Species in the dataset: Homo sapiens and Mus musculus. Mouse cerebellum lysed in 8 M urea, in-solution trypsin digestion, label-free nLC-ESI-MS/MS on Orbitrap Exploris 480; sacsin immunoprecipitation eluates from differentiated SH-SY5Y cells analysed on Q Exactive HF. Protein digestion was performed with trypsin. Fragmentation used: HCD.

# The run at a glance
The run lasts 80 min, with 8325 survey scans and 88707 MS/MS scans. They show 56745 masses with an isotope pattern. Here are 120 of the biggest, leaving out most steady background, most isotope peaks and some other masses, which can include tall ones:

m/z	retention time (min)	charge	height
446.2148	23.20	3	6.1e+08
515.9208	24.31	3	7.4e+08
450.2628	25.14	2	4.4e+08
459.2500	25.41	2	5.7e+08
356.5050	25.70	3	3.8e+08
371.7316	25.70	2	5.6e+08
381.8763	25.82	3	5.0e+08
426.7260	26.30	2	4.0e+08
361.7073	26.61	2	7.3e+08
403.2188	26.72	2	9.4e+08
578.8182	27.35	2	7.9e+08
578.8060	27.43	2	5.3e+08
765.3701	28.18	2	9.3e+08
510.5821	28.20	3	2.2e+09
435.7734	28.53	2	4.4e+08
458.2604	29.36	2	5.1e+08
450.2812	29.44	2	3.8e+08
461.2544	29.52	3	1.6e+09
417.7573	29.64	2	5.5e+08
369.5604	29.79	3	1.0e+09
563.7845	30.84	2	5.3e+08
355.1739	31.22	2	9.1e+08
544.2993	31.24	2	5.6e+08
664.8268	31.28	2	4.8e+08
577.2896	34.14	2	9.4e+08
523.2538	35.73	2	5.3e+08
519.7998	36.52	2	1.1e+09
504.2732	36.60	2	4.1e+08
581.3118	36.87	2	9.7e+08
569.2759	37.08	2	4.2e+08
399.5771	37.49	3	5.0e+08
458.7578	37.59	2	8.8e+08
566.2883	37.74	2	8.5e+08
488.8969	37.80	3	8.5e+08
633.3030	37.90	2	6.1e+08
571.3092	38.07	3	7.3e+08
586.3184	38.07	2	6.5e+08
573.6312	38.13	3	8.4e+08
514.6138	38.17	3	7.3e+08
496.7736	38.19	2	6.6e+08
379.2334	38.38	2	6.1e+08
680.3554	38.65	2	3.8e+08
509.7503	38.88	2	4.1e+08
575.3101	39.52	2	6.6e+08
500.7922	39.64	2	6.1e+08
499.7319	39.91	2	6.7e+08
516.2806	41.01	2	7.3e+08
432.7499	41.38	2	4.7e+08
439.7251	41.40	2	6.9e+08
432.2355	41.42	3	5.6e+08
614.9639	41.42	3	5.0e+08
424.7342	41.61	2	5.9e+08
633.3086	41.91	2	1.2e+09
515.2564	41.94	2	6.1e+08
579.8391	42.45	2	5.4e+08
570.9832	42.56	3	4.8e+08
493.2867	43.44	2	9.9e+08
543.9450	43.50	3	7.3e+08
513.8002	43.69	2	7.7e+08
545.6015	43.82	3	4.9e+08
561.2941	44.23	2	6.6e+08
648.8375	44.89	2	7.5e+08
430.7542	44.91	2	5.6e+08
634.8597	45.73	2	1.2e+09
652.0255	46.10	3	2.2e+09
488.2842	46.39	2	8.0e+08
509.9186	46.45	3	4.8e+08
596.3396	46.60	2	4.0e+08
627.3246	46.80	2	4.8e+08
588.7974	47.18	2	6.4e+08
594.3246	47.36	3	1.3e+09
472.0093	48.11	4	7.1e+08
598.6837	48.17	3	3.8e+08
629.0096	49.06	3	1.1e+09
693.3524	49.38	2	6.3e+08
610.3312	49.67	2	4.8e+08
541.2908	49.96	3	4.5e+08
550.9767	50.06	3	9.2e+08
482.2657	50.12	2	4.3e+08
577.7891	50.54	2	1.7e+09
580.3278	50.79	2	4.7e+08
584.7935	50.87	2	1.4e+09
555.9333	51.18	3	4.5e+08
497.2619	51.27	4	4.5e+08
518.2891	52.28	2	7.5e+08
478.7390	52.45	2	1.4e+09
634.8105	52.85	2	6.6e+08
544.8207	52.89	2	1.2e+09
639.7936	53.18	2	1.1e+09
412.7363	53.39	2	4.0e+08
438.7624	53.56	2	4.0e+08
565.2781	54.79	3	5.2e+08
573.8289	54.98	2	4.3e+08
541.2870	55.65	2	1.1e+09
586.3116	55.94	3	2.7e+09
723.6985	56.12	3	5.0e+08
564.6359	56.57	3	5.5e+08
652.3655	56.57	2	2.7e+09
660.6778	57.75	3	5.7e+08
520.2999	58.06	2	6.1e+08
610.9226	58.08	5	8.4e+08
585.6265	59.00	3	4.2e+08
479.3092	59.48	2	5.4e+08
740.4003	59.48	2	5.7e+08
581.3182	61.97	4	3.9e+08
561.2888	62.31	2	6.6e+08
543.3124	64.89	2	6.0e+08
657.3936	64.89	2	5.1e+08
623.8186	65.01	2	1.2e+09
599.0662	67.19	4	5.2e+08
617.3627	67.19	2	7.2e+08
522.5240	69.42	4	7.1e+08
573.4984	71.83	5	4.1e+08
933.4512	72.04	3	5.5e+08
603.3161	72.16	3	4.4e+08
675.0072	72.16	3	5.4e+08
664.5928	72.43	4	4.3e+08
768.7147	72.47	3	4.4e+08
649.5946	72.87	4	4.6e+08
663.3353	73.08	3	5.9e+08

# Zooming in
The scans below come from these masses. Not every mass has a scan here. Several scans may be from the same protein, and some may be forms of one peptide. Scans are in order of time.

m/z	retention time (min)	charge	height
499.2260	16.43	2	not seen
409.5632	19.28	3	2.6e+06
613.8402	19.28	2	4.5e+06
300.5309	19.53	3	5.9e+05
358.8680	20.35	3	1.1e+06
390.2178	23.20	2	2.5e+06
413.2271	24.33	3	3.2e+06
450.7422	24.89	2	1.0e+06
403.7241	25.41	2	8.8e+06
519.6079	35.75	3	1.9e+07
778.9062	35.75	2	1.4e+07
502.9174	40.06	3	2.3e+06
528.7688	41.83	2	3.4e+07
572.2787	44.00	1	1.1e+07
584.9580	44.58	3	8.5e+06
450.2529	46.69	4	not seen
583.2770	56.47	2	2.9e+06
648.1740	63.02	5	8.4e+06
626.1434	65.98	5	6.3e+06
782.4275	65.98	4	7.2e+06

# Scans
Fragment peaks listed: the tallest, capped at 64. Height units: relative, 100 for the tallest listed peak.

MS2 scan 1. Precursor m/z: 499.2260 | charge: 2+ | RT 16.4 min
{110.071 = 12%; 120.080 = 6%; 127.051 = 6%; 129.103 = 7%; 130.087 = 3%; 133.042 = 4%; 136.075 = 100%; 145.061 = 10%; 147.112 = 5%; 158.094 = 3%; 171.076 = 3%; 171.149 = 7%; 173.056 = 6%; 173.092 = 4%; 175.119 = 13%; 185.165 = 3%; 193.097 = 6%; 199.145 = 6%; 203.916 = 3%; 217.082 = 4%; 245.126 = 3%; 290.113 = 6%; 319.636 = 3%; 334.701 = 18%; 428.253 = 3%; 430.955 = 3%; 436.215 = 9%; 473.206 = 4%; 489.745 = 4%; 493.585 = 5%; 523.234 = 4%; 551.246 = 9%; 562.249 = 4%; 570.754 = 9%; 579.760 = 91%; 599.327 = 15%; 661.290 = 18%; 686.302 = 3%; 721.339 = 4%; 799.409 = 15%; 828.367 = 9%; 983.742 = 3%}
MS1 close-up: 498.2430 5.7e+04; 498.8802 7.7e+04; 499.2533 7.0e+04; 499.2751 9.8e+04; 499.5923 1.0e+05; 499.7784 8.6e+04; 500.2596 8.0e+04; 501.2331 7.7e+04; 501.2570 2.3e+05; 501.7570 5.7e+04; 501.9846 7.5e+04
Putative peptide: none found

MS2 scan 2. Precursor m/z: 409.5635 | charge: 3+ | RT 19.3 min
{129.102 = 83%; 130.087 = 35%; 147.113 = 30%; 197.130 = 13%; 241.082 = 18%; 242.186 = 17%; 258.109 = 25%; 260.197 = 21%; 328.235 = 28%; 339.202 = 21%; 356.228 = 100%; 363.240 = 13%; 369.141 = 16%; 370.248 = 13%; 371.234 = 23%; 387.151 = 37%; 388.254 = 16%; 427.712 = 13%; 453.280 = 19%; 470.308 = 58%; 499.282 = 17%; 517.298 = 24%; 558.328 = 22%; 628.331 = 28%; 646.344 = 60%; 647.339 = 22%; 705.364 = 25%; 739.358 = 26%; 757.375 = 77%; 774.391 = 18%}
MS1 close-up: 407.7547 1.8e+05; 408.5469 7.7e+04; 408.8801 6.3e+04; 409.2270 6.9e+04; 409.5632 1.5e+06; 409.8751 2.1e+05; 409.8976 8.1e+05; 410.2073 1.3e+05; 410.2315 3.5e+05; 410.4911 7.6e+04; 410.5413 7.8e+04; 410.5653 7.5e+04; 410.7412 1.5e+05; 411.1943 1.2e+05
Putative peptide: KLGGPQEEQIK
Estimated confidence: firm
Other candidates: none
Protein: Transaldolase (Taldo1, Q93092)
Annotation: 129.102 y1-H2O, 130.087 y1-NH3, 147.113 y1, 242.186 b2, 258.109 internal-QE, 260.197 y2, 328.235 a4, 339.202 b4-NH3, 356.228 b4, 369.141 internal-QEE-H2O, 371.234 y3-NH3, 387.151 internal-QEE, 388.254 y3, 427.712 y7-NH3++, 453.280 b5, 499.282 y4-H2O, 517.298 y4, 628.331 y5-H2O, 646.344 y5, 757.375 y6-NH3, 774.391 y6

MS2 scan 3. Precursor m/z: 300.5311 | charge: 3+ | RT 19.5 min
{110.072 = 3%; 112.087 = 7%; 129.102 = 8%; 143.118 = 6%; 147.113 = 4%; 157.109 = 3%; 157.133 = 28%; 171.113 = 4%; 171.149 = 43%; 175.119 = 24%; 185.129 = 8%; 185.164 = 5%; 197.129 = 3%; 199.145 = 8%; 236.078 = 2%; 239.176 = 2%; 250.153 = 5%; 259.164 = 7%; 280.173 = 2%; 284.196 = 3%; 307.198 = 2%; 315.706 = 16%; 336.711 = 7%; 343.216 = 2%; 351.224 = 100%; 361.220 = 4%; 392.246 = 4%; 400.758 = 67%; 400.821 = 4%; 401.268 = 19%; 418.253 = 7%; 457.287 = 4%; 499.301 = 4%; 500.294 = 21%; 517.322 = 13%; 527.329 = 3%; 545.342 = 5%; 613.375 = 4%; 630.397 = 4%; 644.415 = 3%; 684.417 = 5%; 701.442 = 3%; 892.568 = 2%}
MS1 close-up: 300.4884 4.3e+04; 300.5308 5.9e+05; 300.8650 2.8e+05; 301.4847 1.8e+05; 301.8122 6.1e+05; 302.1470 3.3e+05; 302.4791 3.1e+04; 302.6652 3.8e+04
Putative peptide: VVAIVSRR
Estimated confidence: firm
Other candidates: none
Protein: Regulating synaptic membrane exocytosis protein 1 (Rims1, Q99NE5)
Annotation: 112.087 R-NH3 immonium, 143.118 internal-VA-CO, 157.109 y1-H2O, 157.133 internal-AI-CO, 171.113 internal-VA, 171.149 a2, 175.119 y1, 185.129 internal-AI, 199.145 b2, 259.164 y4++, 284.196 internal-VAI, 315.706 y5++, 351.224 y6++, 392.246 y7-NH3++, 400.758 y7++, 418.253 y3, 500.294 y4-NH3, 517.322 y4, 613.375 y5-NH3, 684.417 y6-NH3, 701.442 y6

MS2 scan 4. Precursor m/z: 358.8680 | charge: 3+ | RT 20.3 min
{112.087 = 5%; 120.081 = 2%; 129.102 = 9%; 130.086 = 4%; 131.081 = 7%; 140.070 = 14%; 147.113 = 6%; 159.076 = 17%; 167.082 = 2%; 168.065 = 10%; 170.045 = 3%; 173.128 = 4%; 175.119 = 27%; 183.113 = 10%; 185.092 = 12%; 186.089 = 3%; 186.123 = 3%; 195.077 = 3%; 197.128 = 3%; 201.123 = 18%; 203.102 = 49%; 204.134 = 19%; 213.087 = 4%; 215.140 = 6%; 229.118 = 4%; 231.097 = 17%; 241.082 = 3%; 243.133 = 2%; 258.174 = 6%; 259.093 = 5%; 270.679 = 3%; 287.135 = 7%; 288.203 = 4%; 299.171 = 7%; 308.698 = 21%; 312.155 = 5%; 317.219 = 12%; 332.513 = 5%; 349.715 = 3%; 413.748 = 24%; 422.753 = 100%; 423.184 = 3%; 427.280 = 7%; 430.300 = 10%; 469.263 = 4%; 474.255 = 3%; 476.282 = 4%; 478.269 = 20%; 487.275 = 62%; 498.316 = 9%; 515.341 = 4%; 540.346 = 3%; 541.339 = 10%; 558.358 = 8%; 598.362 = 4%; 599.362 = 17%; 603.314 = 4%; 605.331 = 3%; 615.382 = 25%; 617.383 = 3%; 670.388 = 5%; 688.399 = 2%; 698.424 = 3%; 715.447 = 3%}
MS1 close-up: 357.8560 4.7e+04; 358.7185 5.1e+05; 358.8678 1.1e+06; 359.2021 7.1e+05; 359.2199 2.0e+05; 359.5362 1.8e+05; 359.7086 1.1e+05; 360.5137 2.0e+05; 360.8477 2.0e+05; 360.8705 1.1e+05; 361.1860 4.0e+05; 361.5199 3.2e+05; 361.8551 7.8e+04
Putative peptide: TEEVTALRR
Estimated confidence: firm
Other candidates: none
Protein: Kinesin-like protein KIF21A (Kif21a, Q9QXL2)
Annotation: 112.087 R-NH3 immonium, 173.128 internal-VT-CO, 175.119 y1, 183.113 internal-VT-H2O, 201.123 internal-VT, 203.102 a2, 213.087 b2-H2O, 229.118 internal-EV, 231.097 b2, 241.082 internal-EE-H2O, 258.174 y4++, 259.093 internal-EE, 308.698 y5++, 349.715 y6-NH3++, 413.748 y7-H2O++, 422.753 y7++, 427.280 y3-NH3, 478.269 y8-H2O++, 487.275 y8++, 498.316 y4-NH3, 515.341 y4, 599.362 y5-NH3, 698.424 y6-NH3

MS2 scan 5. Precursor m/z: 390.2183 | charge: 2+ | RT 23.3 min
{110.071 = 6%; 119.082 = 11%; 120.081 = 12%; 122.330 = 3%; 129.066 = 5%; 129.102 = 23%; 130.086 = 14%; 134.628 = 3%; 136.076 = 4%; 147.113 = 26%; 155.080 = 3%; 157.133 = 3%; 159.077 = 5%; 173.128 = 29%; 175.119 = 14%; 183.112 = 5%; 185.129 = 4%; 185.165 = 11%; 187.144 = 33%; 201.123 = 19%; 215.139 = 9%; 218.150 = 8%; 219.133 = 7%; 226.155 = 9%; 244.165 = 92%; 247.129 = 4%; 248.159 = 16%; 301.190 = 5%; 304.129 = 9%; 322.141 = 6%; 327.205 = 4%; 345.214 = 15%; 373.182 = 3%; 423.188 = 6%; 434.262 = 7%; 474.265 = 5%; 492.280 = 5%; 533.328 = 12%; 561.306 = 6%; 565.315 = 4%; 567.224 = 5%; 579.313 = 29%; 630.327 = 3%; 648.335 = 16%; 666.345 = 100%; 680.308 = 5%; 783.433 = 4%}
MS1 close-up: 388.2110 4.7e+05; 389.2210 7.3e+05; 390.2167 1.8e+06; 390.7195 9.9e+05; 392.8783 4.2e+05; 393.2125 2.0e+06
Putative peptide: ISSFTPK
Estimated confidence: firm
Other candidates: none
Protein: Regulating synaptic membrane exocytosis protein 1 (Rims1, Q99NE5)
Annotation: 120.081 F immonium, 129.102 y1-H2O, 130.086 y1-NH3, 147.113 y1, 173.128 a2, 183.112 b2-H2O, 201.123 b2, 226.155 y2-H2O, 244.165 y2, 304.129 internal-SSF-H2O, 322.141 internal-SSF, 327.205 y3-H2O, 345.214 y3, 423.188 internal-SSFT, 492.280 y4, 561.306 y5-H2O, 579.313 y5, 648.335 y6-H2O, 666.345 y6

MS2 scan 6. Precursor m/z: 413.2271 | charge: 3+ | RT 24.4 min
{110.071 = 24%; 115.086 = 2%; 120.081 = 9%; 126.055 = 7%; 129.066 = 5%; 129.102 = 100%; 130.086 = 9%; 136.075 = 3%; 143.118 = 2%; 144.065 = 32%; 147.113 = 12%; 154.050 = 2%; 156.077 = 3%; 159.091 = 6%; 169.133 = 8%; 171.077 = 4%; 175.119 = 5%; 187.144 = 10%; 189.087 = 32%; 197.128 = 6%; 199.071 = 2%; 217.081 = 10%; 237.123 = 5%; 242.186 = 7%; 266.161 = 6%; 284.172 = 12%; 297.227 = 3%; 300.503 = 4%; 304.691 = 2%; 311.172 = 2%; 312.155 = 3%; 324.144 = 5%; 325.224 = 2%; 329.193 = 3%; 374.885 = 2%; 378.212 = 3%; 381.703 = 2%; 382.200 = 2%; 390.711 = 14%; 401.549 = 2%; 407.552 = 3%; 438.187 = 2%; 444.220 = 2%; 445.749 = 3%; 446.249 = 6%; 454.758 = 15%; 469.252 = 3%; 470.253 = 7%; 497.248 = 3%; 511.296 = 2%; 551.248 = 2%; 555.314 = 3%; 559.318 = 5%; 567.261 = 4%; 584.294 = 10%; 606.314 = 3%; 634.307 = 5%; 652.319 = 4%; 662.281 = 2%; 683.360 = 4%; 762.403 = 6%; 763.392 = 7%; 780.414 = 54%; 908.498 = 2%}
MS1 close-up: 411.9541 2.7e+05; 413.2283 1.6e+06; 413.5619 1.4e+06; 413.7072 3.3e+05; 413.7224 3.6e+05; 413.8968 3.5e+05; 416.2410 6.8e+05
Putative peptide: DTIKPVNWHK
Estimated confidence: firm
Other candidates: none
Protein: Cell cycle control protein 50A (Tmem30a, Q8VEK0)
Annotation: 110.071 H immonium, 129.102 y1-H2O, 130.086 y1-NH3, 147.113 y1, 159.091 W immonium, 169.133 internal-PV-CO, 189.087 a2, 197.128 internal-PV, 199.071 b2-H2O, 217.081 b2, 242.186 internal-IK, 266.161 y2-H2O, 284.172 y2, 311.172 internal-PVN, 312.155 b3-H2O, 324.144 internal-WH, 325.224 internal-KPV, 374.885 y9+++, 382.200 y6-NH3++, 390.711 y6++, 407.552 precursor-NH3+++, 438.187 internal-NWH, 446.249 y7-NH3++, 454.758 y7++, 470.253 y3, 497.248 internal-PVNW, 511.296 y8++, 555.314 b5, 567.261 y4-NH3, 584.294 y4, 634.307 internal-PVNWH, 683.360 y5, 763.392 y6-NH3, 780.414 y6, 908.498 y7

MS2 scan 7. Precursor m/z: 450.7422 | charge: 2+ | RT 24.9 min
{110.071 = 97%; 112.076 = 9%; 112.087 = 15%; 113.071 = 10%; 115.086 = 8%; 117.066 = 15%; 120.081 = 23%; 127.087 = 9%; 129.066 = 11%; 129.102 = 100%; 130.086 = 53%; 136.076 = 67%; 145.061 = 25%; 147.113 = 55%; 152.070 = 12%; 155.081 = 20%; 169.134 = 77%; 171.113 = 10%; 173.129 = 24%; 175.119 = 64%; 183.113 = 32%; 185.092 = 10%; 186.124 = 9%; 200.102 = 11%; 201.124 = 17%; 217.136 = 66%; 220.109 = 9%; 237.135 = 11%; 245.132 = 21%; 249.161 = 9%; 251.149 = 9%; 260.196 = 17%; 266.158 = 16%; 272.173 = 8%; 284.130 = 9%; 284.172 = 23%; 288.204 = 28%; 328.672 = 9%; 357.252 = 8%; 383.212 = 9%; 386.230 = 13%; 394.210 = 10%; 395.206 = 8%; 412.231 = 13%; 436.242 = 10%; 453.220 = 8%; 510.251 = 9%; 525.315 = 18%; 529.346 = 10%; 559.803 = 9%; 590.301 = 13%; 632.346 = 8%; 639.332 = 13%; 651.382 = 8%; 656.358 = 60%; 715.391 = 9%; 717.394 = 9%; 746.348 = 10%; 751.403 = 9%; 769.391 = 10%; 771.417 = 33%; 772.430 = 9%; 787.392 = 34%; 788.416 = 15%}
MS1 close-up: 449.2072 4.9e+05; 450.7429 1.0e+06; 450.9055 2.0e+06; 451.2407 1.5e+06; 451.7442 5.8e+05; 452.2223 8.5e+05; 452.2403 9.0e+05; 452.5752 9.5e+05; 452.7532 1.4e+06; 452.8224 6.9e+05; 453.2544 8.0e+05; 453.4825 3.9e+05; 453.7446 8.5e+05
Putative peptide: LMMLQHK
Estimated confidence: firm
Other candidates: none
Protein: Kinesin-like protein KIF21A (Kif21a, Q9QXL2)
Annotation: 110.071 H immonium, 129.102 y1-H2O, 130.086 y1-NH3, 147.113 y1, 217.136 a2, 245.132 b2, 284.172 y2, 395.206 y3-NH3, 412.231 y3, 510.251 internal-MLQH, 525.315 y4, 639.332 y5-NH3, 656.358 y5, 787.392 y6

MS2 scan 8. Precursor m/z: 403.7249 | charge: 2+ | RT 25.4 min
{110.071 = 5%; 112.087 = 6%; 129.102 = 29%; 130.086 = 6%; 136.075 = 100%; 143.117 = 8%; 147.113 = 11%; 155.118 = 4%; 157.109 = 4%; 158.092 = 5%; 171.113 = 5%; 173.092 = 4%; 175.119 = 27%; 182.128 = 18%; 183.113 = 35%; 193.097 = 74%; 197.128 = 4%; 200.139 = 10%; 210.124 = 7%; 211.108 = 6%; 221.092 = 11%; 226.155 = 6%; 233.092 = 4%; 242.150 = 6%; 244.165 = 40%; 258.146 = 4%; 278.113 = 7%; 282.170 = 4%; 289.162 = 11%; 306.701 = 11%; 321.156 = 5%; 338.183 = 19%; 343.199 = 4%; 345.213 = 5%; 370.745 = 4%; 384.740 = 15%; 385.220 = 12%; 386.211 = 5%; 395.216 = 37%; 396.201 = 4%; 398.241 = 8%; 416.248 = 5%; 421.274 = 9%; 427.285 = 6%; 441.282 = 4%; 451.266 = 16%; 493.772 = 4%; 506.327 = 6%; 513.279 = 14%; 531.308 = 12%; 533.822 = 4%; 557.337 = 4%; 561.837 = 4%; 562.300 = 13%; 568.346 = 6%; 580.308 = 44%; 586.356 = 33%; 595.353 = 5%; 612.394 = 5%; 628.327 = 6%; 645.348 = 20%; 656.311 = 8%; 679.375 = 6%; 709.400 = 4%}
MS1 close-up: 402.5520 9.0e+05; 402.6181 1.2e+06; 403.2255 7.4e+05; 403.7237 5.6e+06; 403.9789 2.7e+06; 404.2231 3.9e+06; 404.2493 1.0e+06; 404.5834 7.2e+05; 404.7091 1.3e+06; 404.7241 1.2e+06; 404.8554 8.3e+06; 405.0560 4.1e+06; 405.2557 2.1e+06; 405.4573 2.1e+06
Putative peptide: GYGIATPK
Estimated confidence: firm
Other candidates: none
Protein: Glutamate receptor 2 (Gria2, P23819) (or a close relative)
Annotation: 129.102 y1-H2O, 130.086 y1-NH3, 136.075 Y immonium, 143.117 internal-GI-CO, 147.113 y1, 171.113 internal-GI, 173.092 internal-AT, 193.097 a2, 221.092 b2, 226.155 y2-H2O, 242.150 internal-GIA, 244.165 y2, 278.113 b3, 343.199 internal-GIAT, 345.213 y3, 398.241 y4-H2O, 416.248 y4, 568.346 y6-H2O, 586.356 y6

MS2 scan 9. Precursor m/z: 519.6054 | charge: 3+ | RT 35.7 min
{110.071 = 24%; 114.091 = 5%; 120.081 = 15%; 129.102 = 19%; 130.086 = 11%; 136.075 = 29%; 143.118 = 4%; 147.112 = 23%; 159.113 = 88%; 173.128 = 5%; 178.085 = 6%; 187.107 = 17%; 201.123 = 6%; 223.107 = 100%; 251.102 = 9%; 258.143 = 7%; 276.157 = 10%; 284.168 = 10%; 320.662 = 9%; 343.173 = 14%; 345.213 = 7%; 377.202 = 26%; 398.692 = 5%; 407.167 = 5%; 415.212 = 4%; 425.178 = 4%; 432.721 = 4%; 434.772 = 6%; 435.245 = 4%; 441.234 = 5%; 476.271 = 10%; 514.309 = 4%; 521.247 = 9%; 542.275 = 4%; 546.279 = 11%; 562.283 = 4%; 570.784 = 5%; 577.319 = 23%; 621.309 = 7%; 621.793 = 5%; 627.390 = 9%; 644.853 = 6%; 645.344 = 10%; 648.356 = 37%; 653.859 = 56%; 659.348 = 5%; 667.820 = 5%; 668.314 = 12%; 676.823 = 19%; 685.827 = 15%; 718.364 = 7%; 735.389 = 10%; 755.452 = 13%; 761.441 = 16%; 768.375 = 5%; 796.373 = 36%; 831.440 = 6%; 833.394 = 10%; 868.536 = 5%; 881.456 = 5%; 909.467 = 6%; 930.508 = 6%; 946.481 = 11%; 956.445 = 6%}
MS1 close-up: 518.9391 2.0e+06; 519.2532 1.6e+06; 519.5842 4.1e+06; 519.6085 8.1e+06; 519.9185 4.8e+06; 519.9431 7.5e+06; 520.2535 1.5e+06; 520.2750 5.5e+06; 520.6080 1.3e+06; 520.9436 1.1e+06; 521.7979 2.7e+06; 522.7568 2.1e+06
Putative peptide: SYNRFQIATVTEK
Estimated confidence: firm
Other candidates: none
Protein: Proteasome subunit beta type-4 (Psmb4, P99026)
Annotation: 120.081 F immonium, 129.102 y1-H2O, 130.086 y1-NH3, 136.075 Y immonium, 147.112 y1, 173.128 internal-TV-CO, 201.123 internal-TV, 223.107 a2, 251.102 b2, 258.143 y2-H2O, 276.157 y2, 377.202 y3, 398.692 b6++, 476.271 y4, 521.247 b4, 546.279 internal-NRFQ, 577.319 y5, 644.853 y11-H2O++, 645.344 y11-NH3++, 648.356 y6, 653.859 y11++, 668.314 b5, 735.389 y12++, 761.441 y7, 768.375 a6, 796.373 b6

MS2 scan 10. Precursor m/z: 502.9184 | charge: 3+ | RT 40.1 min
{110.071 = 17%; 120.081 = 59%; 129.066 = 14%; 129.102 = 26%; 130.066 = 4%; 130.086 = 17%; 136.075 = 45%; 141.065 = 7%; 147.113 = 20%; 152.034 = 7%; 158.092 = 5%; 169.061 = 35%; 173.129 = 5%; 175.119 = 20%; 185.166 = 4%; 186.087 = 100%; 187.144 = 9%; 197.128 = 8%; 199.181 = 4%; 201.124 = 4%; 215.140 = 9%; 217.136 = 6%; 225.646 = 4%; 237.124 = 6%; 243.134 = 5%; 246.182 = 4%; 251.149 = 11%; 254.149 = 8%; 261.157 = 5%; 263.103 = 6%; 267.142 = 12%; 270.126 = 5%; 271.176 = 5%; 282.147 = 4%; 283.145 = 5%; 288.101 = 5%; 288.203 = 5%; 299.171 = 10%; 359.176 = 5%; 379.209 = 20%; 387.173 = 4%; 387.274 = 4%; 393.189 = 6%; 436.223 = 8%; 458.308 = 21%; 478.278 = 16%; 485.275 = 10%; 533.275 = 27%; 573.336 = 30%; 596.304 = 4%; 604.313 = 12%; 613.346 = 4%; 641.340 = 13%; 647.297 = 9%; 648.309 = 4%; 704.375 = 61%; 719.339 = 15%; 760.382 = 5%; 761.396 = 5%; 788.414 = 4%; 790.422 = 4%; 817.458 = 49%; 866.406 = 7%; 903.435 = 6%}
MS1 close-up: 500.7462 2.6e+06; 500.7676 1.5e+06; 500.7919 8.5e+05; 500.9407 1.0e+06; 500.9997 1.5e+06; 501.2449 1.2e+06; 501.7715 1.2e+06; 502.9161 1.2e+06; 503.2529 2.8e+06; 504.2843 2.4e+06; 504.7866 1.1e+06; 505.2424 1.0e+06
Putative peptide: LHQVYFDAPSCVK
Estimated confidence: firm
Other candidates: none
Protein: Synaptophysin (Syp, Q62277)
Annotation: 110.071 H immonium, 120.081 F immonium, 129.102 y1-H2O, 130.086 y1-NH3, 136.075 Y immonium, 147.113 y1, 246.182 y2, 251.149 b2, 267.142 y5++, 288.101 internal-PSC, 379.209 b3, 387.173 internal-PSCV, 436.223 y4, 478.278 b4, 533.275 y5, 604.313 y6, 613.346 a5, 641.340 b5, 719.339 y7, 788.414 b6, 866.406 y8, 903.435 b7

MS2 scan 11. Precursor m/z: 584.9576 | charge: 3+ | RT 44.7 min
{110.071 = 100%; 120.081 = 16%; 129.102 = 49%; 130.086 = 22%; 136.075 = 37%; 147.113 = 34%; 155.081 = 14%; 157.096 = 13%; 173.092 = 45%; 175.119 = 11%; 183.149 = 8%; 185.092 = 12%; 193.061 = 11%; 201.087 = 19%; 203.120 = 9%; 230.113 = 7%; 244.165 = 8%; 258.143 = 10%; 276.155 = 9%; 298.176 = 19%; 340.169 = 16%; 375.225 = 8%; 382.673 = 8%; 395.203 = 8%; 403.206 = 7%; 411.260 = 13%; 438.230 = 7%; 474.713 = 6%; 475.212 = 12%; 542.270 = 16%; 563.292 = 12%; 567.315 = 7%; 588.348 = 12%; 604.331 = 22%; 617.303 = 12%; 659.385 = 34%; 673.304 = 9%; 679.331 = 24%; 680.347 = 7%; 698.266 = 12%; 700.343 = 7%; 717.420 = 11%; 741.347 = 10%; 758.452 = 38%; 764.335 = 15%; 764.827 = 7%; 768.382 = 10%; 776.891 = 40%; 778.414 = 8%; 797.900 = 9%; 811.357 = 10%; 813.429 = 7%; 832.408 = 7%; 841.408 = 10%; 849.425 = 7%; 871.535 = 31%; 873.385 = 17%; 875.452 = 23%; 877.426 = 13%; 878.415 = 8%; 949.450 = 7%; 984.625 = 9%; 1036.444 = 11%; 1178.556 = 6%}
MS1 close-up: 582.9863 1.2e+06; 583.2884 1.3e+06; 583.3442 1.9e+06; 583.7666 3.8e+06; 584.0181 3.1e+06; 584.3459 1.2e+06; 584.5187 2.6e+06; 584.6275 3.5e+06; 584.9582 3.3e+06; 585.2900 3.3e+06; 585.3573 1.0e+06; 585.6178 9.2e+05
Putative peptide: AENTRWDYLTQVEK
Estimated confidence: firm
Other candidates: none
Protein: Calcyclin-binding protein (Cacybp, Q9CXW3)
Annotation: 129.102 y1-H2O, 130.086 y1-NH3, 136.075 Y immonium, 147.113 y1, 173.092 a2, 201.087 b2, 258.143 y2-H2O, 276.155 y2, 375.225 y3, 604.331 y5, 717.420 y6, 768.382 y12-NH3++, 776.891 y12++, 832.408 y13-H2O++, 841.408 y13++, 873.385 b7, 1036.444 b8

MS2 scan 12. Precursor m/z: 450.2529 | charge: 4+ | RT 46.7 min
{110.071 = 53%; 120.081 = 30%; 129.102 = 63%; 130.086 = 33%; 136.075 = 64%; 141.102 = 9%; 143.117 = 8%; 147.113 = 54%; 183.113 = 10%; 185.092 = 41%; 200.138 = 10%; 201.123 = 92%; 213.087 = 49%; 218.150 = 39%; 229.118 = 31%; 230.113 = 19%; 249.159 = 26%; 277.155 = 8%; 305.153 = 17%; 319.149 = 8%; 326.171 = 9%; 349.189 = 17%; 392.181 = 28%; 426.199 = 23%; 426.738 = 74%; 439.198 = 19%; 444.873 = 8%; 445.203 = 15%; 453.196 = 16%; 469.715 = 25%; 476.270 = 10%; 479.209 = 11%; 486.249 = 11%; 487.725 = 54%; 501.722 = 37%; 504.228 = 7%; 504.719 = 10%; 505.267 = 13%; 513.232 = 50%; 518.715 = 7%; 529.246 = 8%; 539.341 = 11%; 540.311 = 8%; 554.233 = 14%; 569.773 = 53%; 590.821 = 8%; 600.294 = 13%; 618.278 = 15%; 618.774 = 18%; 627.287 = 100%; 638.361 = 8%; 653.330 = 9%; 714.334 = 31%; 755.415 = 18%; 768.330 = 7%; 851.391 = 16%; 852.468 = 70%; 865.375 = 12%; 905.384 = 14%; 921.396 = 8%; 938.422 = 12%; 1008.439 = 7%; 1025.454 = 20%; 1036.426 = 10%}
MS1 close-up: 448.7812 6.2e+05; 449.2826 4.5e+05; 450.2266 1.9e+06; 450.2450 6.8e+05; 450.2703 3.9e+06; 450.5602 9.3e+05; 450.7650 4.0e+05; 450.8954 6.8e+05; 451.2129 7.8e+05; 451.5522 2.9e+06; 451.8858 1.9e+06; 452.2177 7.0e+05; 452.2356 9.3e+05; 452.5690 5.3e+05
Putative peptide: DLYILTGAVPSEHRVK
Estimated confidence: firm
Other candidates: none
Protein: Endonuclease domain-containing 1 protein (Endod1, Q8C522)
Annotation: 110.071 H immonium, 129.102 y1-H2O, 130.086 y1-NH3, 136.075 Y immonium, 147.113 y1, 201.123 a2, 229.118 b2, 230.113 internal-TGA, 392.181 b3, 426.738 y7++, 476.270 y8++, 505.267 b4, 539.341 y4, 590.821 y11++, 638.361 y12-H2O++, 755.415 y6, 852.468 y7

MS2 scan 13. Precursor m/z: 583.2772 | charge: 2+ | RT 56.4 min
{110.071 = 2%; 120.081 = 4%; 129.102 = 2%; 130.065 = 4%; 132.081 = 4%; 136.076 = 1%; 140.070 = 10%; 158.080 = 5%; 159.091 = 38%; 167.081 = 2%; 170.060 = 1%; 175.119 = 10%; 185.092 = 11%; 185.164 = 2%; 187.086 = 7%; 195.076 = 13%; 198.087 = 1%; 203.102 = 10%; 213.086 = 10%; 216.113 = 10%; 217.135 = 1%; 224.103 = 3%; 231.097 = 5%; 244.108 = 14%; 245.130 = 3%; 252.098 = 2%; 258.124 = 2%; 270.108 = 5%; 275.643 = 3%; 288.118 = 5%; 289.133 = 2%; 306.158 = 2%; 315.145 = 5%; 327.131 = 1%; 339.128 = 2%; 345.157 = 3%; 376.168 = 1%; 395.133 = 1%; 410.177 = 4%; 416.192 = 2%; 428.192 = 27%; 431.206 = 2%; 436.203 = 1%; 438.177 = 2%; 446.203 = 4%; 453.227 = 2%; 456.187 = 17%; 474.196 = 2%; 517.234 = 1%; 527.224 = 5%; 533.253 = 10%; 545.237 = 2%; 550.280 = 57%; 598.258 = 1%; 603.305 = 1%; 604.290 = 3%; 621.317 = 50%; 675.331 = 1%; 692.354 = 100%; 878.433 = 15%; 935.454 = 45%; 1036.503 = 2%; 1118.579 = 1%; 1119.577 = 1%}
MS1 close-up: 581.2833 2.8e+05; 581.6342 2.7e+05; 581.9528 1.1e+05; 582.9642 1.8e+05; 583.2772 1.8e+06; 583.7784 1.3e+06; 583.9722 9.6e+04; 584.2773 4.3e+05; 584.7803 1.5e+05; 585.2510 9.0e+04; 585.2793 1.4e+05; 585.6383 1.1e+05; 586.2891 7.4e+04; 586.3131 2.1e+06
Putative peptide: ETGWAAPFMR
Estimated confidence: firm
Other candidates: none
Protein: Synaptophysin (Syp, Q62277)
Annotation: 120.081 F immonium, 159.091 W immonium, 175.119 y1, 203.102 a2, 213.086 b2-H2O, 216.113 internal-GW-CO, 217.135 internal-PF-CO, 231.097 b2, 244.108 internal-GW, 245.130 internal-PF, 258.124 internal-WA, 270.108 b3-H2O, 288.118 b3, 289.133 y2-NH3, 306.158 y2, 315.145 internal-GWA, 345.157 internal-TGW, 376.168 internal-PFM, 416.192 internal-TGWA, 431.206 y7-NH3++, 436.203 y3-NH3, 446.203 a4, 453.227 y3, 456.187 b4-H2O, 474.196 b4, 527.224 b5-H2O, 533.253 y4-NH3, 545.237 b5, 550.280 y4, 598.258 b6-H2O, 604.290 y5-NH3, 621.317 y5, 675.331 y6-NH3, 692.354 y6, 878.433 y7, 935.454 y8, 1036.503 y9

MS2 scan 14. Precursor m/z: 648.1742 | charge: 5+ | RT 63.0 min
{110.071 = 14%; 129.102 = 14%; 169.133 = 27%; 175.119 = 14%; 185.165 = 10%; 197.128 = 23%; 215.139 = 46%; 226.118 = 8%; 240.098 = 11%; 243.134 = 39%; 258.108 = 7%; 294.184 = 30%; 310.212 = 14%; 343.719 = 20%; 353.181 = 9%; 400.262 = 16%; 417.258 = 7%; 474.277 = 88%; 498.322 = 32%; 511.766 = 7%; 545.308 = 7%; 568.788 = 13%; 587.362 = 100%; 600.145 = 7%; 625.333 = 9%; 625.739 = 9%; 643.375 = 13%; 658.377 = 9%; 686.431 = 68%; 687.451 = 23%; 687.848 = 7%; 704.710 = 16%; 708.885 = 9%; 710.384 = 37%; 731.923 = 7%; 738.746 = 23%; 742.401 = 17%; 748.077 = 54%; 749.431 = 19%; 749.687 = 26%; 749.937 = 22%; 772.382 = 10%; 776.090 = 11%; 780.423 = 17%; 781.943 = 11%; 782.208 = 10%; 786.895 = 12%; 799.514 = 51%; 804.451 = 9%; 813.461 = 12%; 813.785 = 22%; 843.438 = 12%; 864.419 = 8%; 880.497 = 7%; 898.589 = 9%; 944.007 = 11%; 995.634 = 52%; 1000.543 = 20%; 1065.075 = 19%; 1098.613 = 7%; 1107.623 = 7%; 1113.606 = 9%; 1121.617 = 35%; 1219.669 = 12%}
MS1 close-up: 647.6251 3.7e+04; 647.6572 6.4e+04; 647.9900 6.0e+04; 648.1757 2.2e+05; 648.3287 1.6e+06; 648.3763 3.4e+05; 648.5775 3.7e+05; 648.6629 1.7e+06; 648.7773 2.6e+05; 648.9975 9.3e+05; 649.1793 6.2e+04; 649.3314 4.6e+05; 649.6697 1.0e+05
Putative peptide: IEASKNELHNLLDKPQLQGIPVLVLGNKR
Estimated confidence: firm
Other candidates: none
Protein: ADP-ribosylation factor-like protein 8A (Arl8a, Q8VEH3)
Annotation: 110.071 H immonium, 169.133 internal-PV-CO, 175.119 y1, 197.128 internal-PV, 215.139 a2, 226.118 internal-PQ, 243.134 b2, 294.184 y5++, 310.212 internal-IPV, 343.719 y6++, 400.262 y7++, 417.258 y3, 474.277 y4, 498.322 y9++, 511.766 b9++, 568.788 b10++, 587.362 y5, 625.333 b11++, 686.431 y6, 710.384 b19+++, 748.077 b20+++, 772.382 b7, 780.423 b21+++, 799.514 y7, 843.438 b15-NH3++, 898.589 y8, 995.634 y9, 1065.075 b19++, 1121.617 b20++, 1219.669 b22++

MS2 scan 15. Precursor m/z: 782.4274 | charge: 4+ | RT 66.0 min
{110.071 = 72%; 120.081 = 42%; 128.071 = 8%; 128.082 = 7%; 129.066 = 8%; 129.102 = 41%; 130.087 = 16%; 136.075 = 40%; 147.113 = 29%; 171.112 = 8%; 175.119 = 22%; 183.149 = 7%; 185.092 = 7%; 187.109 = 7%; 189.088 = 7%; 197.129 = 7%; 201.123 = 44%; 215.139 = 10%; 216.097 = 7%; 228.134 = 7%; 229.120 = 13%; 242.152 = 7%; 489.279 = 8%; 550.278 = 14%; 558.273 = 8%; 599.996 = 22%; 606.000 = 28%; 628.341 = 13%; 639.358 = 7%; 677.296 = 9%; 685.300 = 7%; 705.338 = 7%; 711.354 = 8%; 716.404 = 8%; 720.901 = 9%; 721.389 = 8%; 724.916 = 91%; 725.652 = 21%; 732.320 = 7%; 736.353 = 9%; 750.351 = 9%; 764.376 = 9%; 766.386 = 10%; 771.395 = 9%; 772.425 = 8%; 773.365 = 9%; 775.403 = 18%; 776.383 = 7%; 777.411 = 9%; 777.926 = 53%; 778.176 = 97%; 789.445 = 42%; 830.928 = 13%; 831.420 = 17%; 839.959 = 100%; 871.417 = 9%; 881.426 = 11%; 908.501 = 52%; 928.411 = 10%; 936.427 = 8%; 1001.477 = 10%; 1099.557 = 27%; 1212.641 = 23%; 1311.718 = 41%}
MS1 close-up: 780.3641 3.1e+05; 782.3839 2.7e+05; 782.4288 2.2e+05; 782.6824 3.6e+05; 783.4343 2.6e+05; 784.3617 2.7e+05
Putative peptide: LDLERETIELVHTEPTNVAQLPSRIPR
Estimated confidence: good
Other candidates: none
Protein: Twinfilin-2 (Twf2, Q9Z0P5)
Annotation: 110.071 H immonium, 171.112 internal-VA, 175.119 y1, 185.092 internal-PS, 197.129 internal-TI-H2O, 201.123 a2, 215.139 internal-TI, 216.097 internal-TN, 229.120 b2, 550.278 b9++, 606.000 y16+++, 716.404 y13-NH3++, 724.916 y13++, 775.403 b13++, 777.926 precursor-H2O++++, 778.176 precursor-NH3++++, 789.445 y14++, 830.928 b14-H2O++, 831.420 b14-NH3++, 839.959 y15++, 908.501 y16++, 1099.557 b9, 1212.641 b10, 1311.718 b11

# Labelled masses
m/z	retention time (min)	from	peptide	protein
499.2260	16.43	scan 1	no label	-
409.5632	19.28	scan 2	KLGGPQEEQIK	Taldo1
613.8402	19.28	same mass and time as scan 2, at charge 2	KLGGPQEEQIK	Taldo1
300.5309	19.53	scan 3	VVAIVSRR	Rims1
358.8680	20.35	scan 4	TEEVTALRR	Kif21a
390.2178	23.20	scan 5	ISSFTPK	Rims1
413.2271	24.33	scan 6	DTIKPVNWHK	Tmem30a
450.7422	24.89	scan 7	LMMLQHK	Kif21a
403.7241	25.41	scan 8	GYGIATPK	Gria2 (or a close relative)
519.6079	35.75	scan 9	SYNRFQIATVTEK	Psmb4
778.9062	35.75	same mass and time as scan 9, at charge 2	SYNRFQIATVTEK	Psmb4
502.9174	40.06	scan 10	LHQVYFDAPSCVK	Syp
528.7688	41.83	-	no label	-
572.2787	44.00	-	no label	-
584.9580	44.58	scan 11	AENTRWDYLTQVEK	Cacybp
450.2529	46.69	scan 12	DLYILTGAVPSEHRVK	Endod1
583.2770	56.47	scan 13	ETGWAAPFMR	Syp
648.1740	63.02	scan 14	IEASKNELHNLLDKPQLQGIPVLVLGNKR	Arl8a
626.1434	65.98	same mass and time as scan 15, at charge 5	LDLERETIELVHTEPTNVAQLPSRIPR	Twf2
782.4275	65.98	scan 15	LDLERETIELVHTEPTNVAQLPSRIPR	Twf2

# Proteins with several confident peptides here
- Scans 3 and 5: 2 peptides of Regulating synaptic membrane exocytosis protein 1 (Rims1, Q99NE5). These scans cover residues 1147-1153 and 1209-1216 of its 1463 residues.
- Scans 4 and 7: 2 peptides of Kinesin-like protein KIF21A (Kif21a, Q9QXL2). These scans cover residues 684-690 and 829-837 of its 1672 residues.
- Scans 10 and 13: 2 peptides of Synaptophysin (Syp, Q62277). These scans cover residues 77-89 and 226-235 of its 314 residues.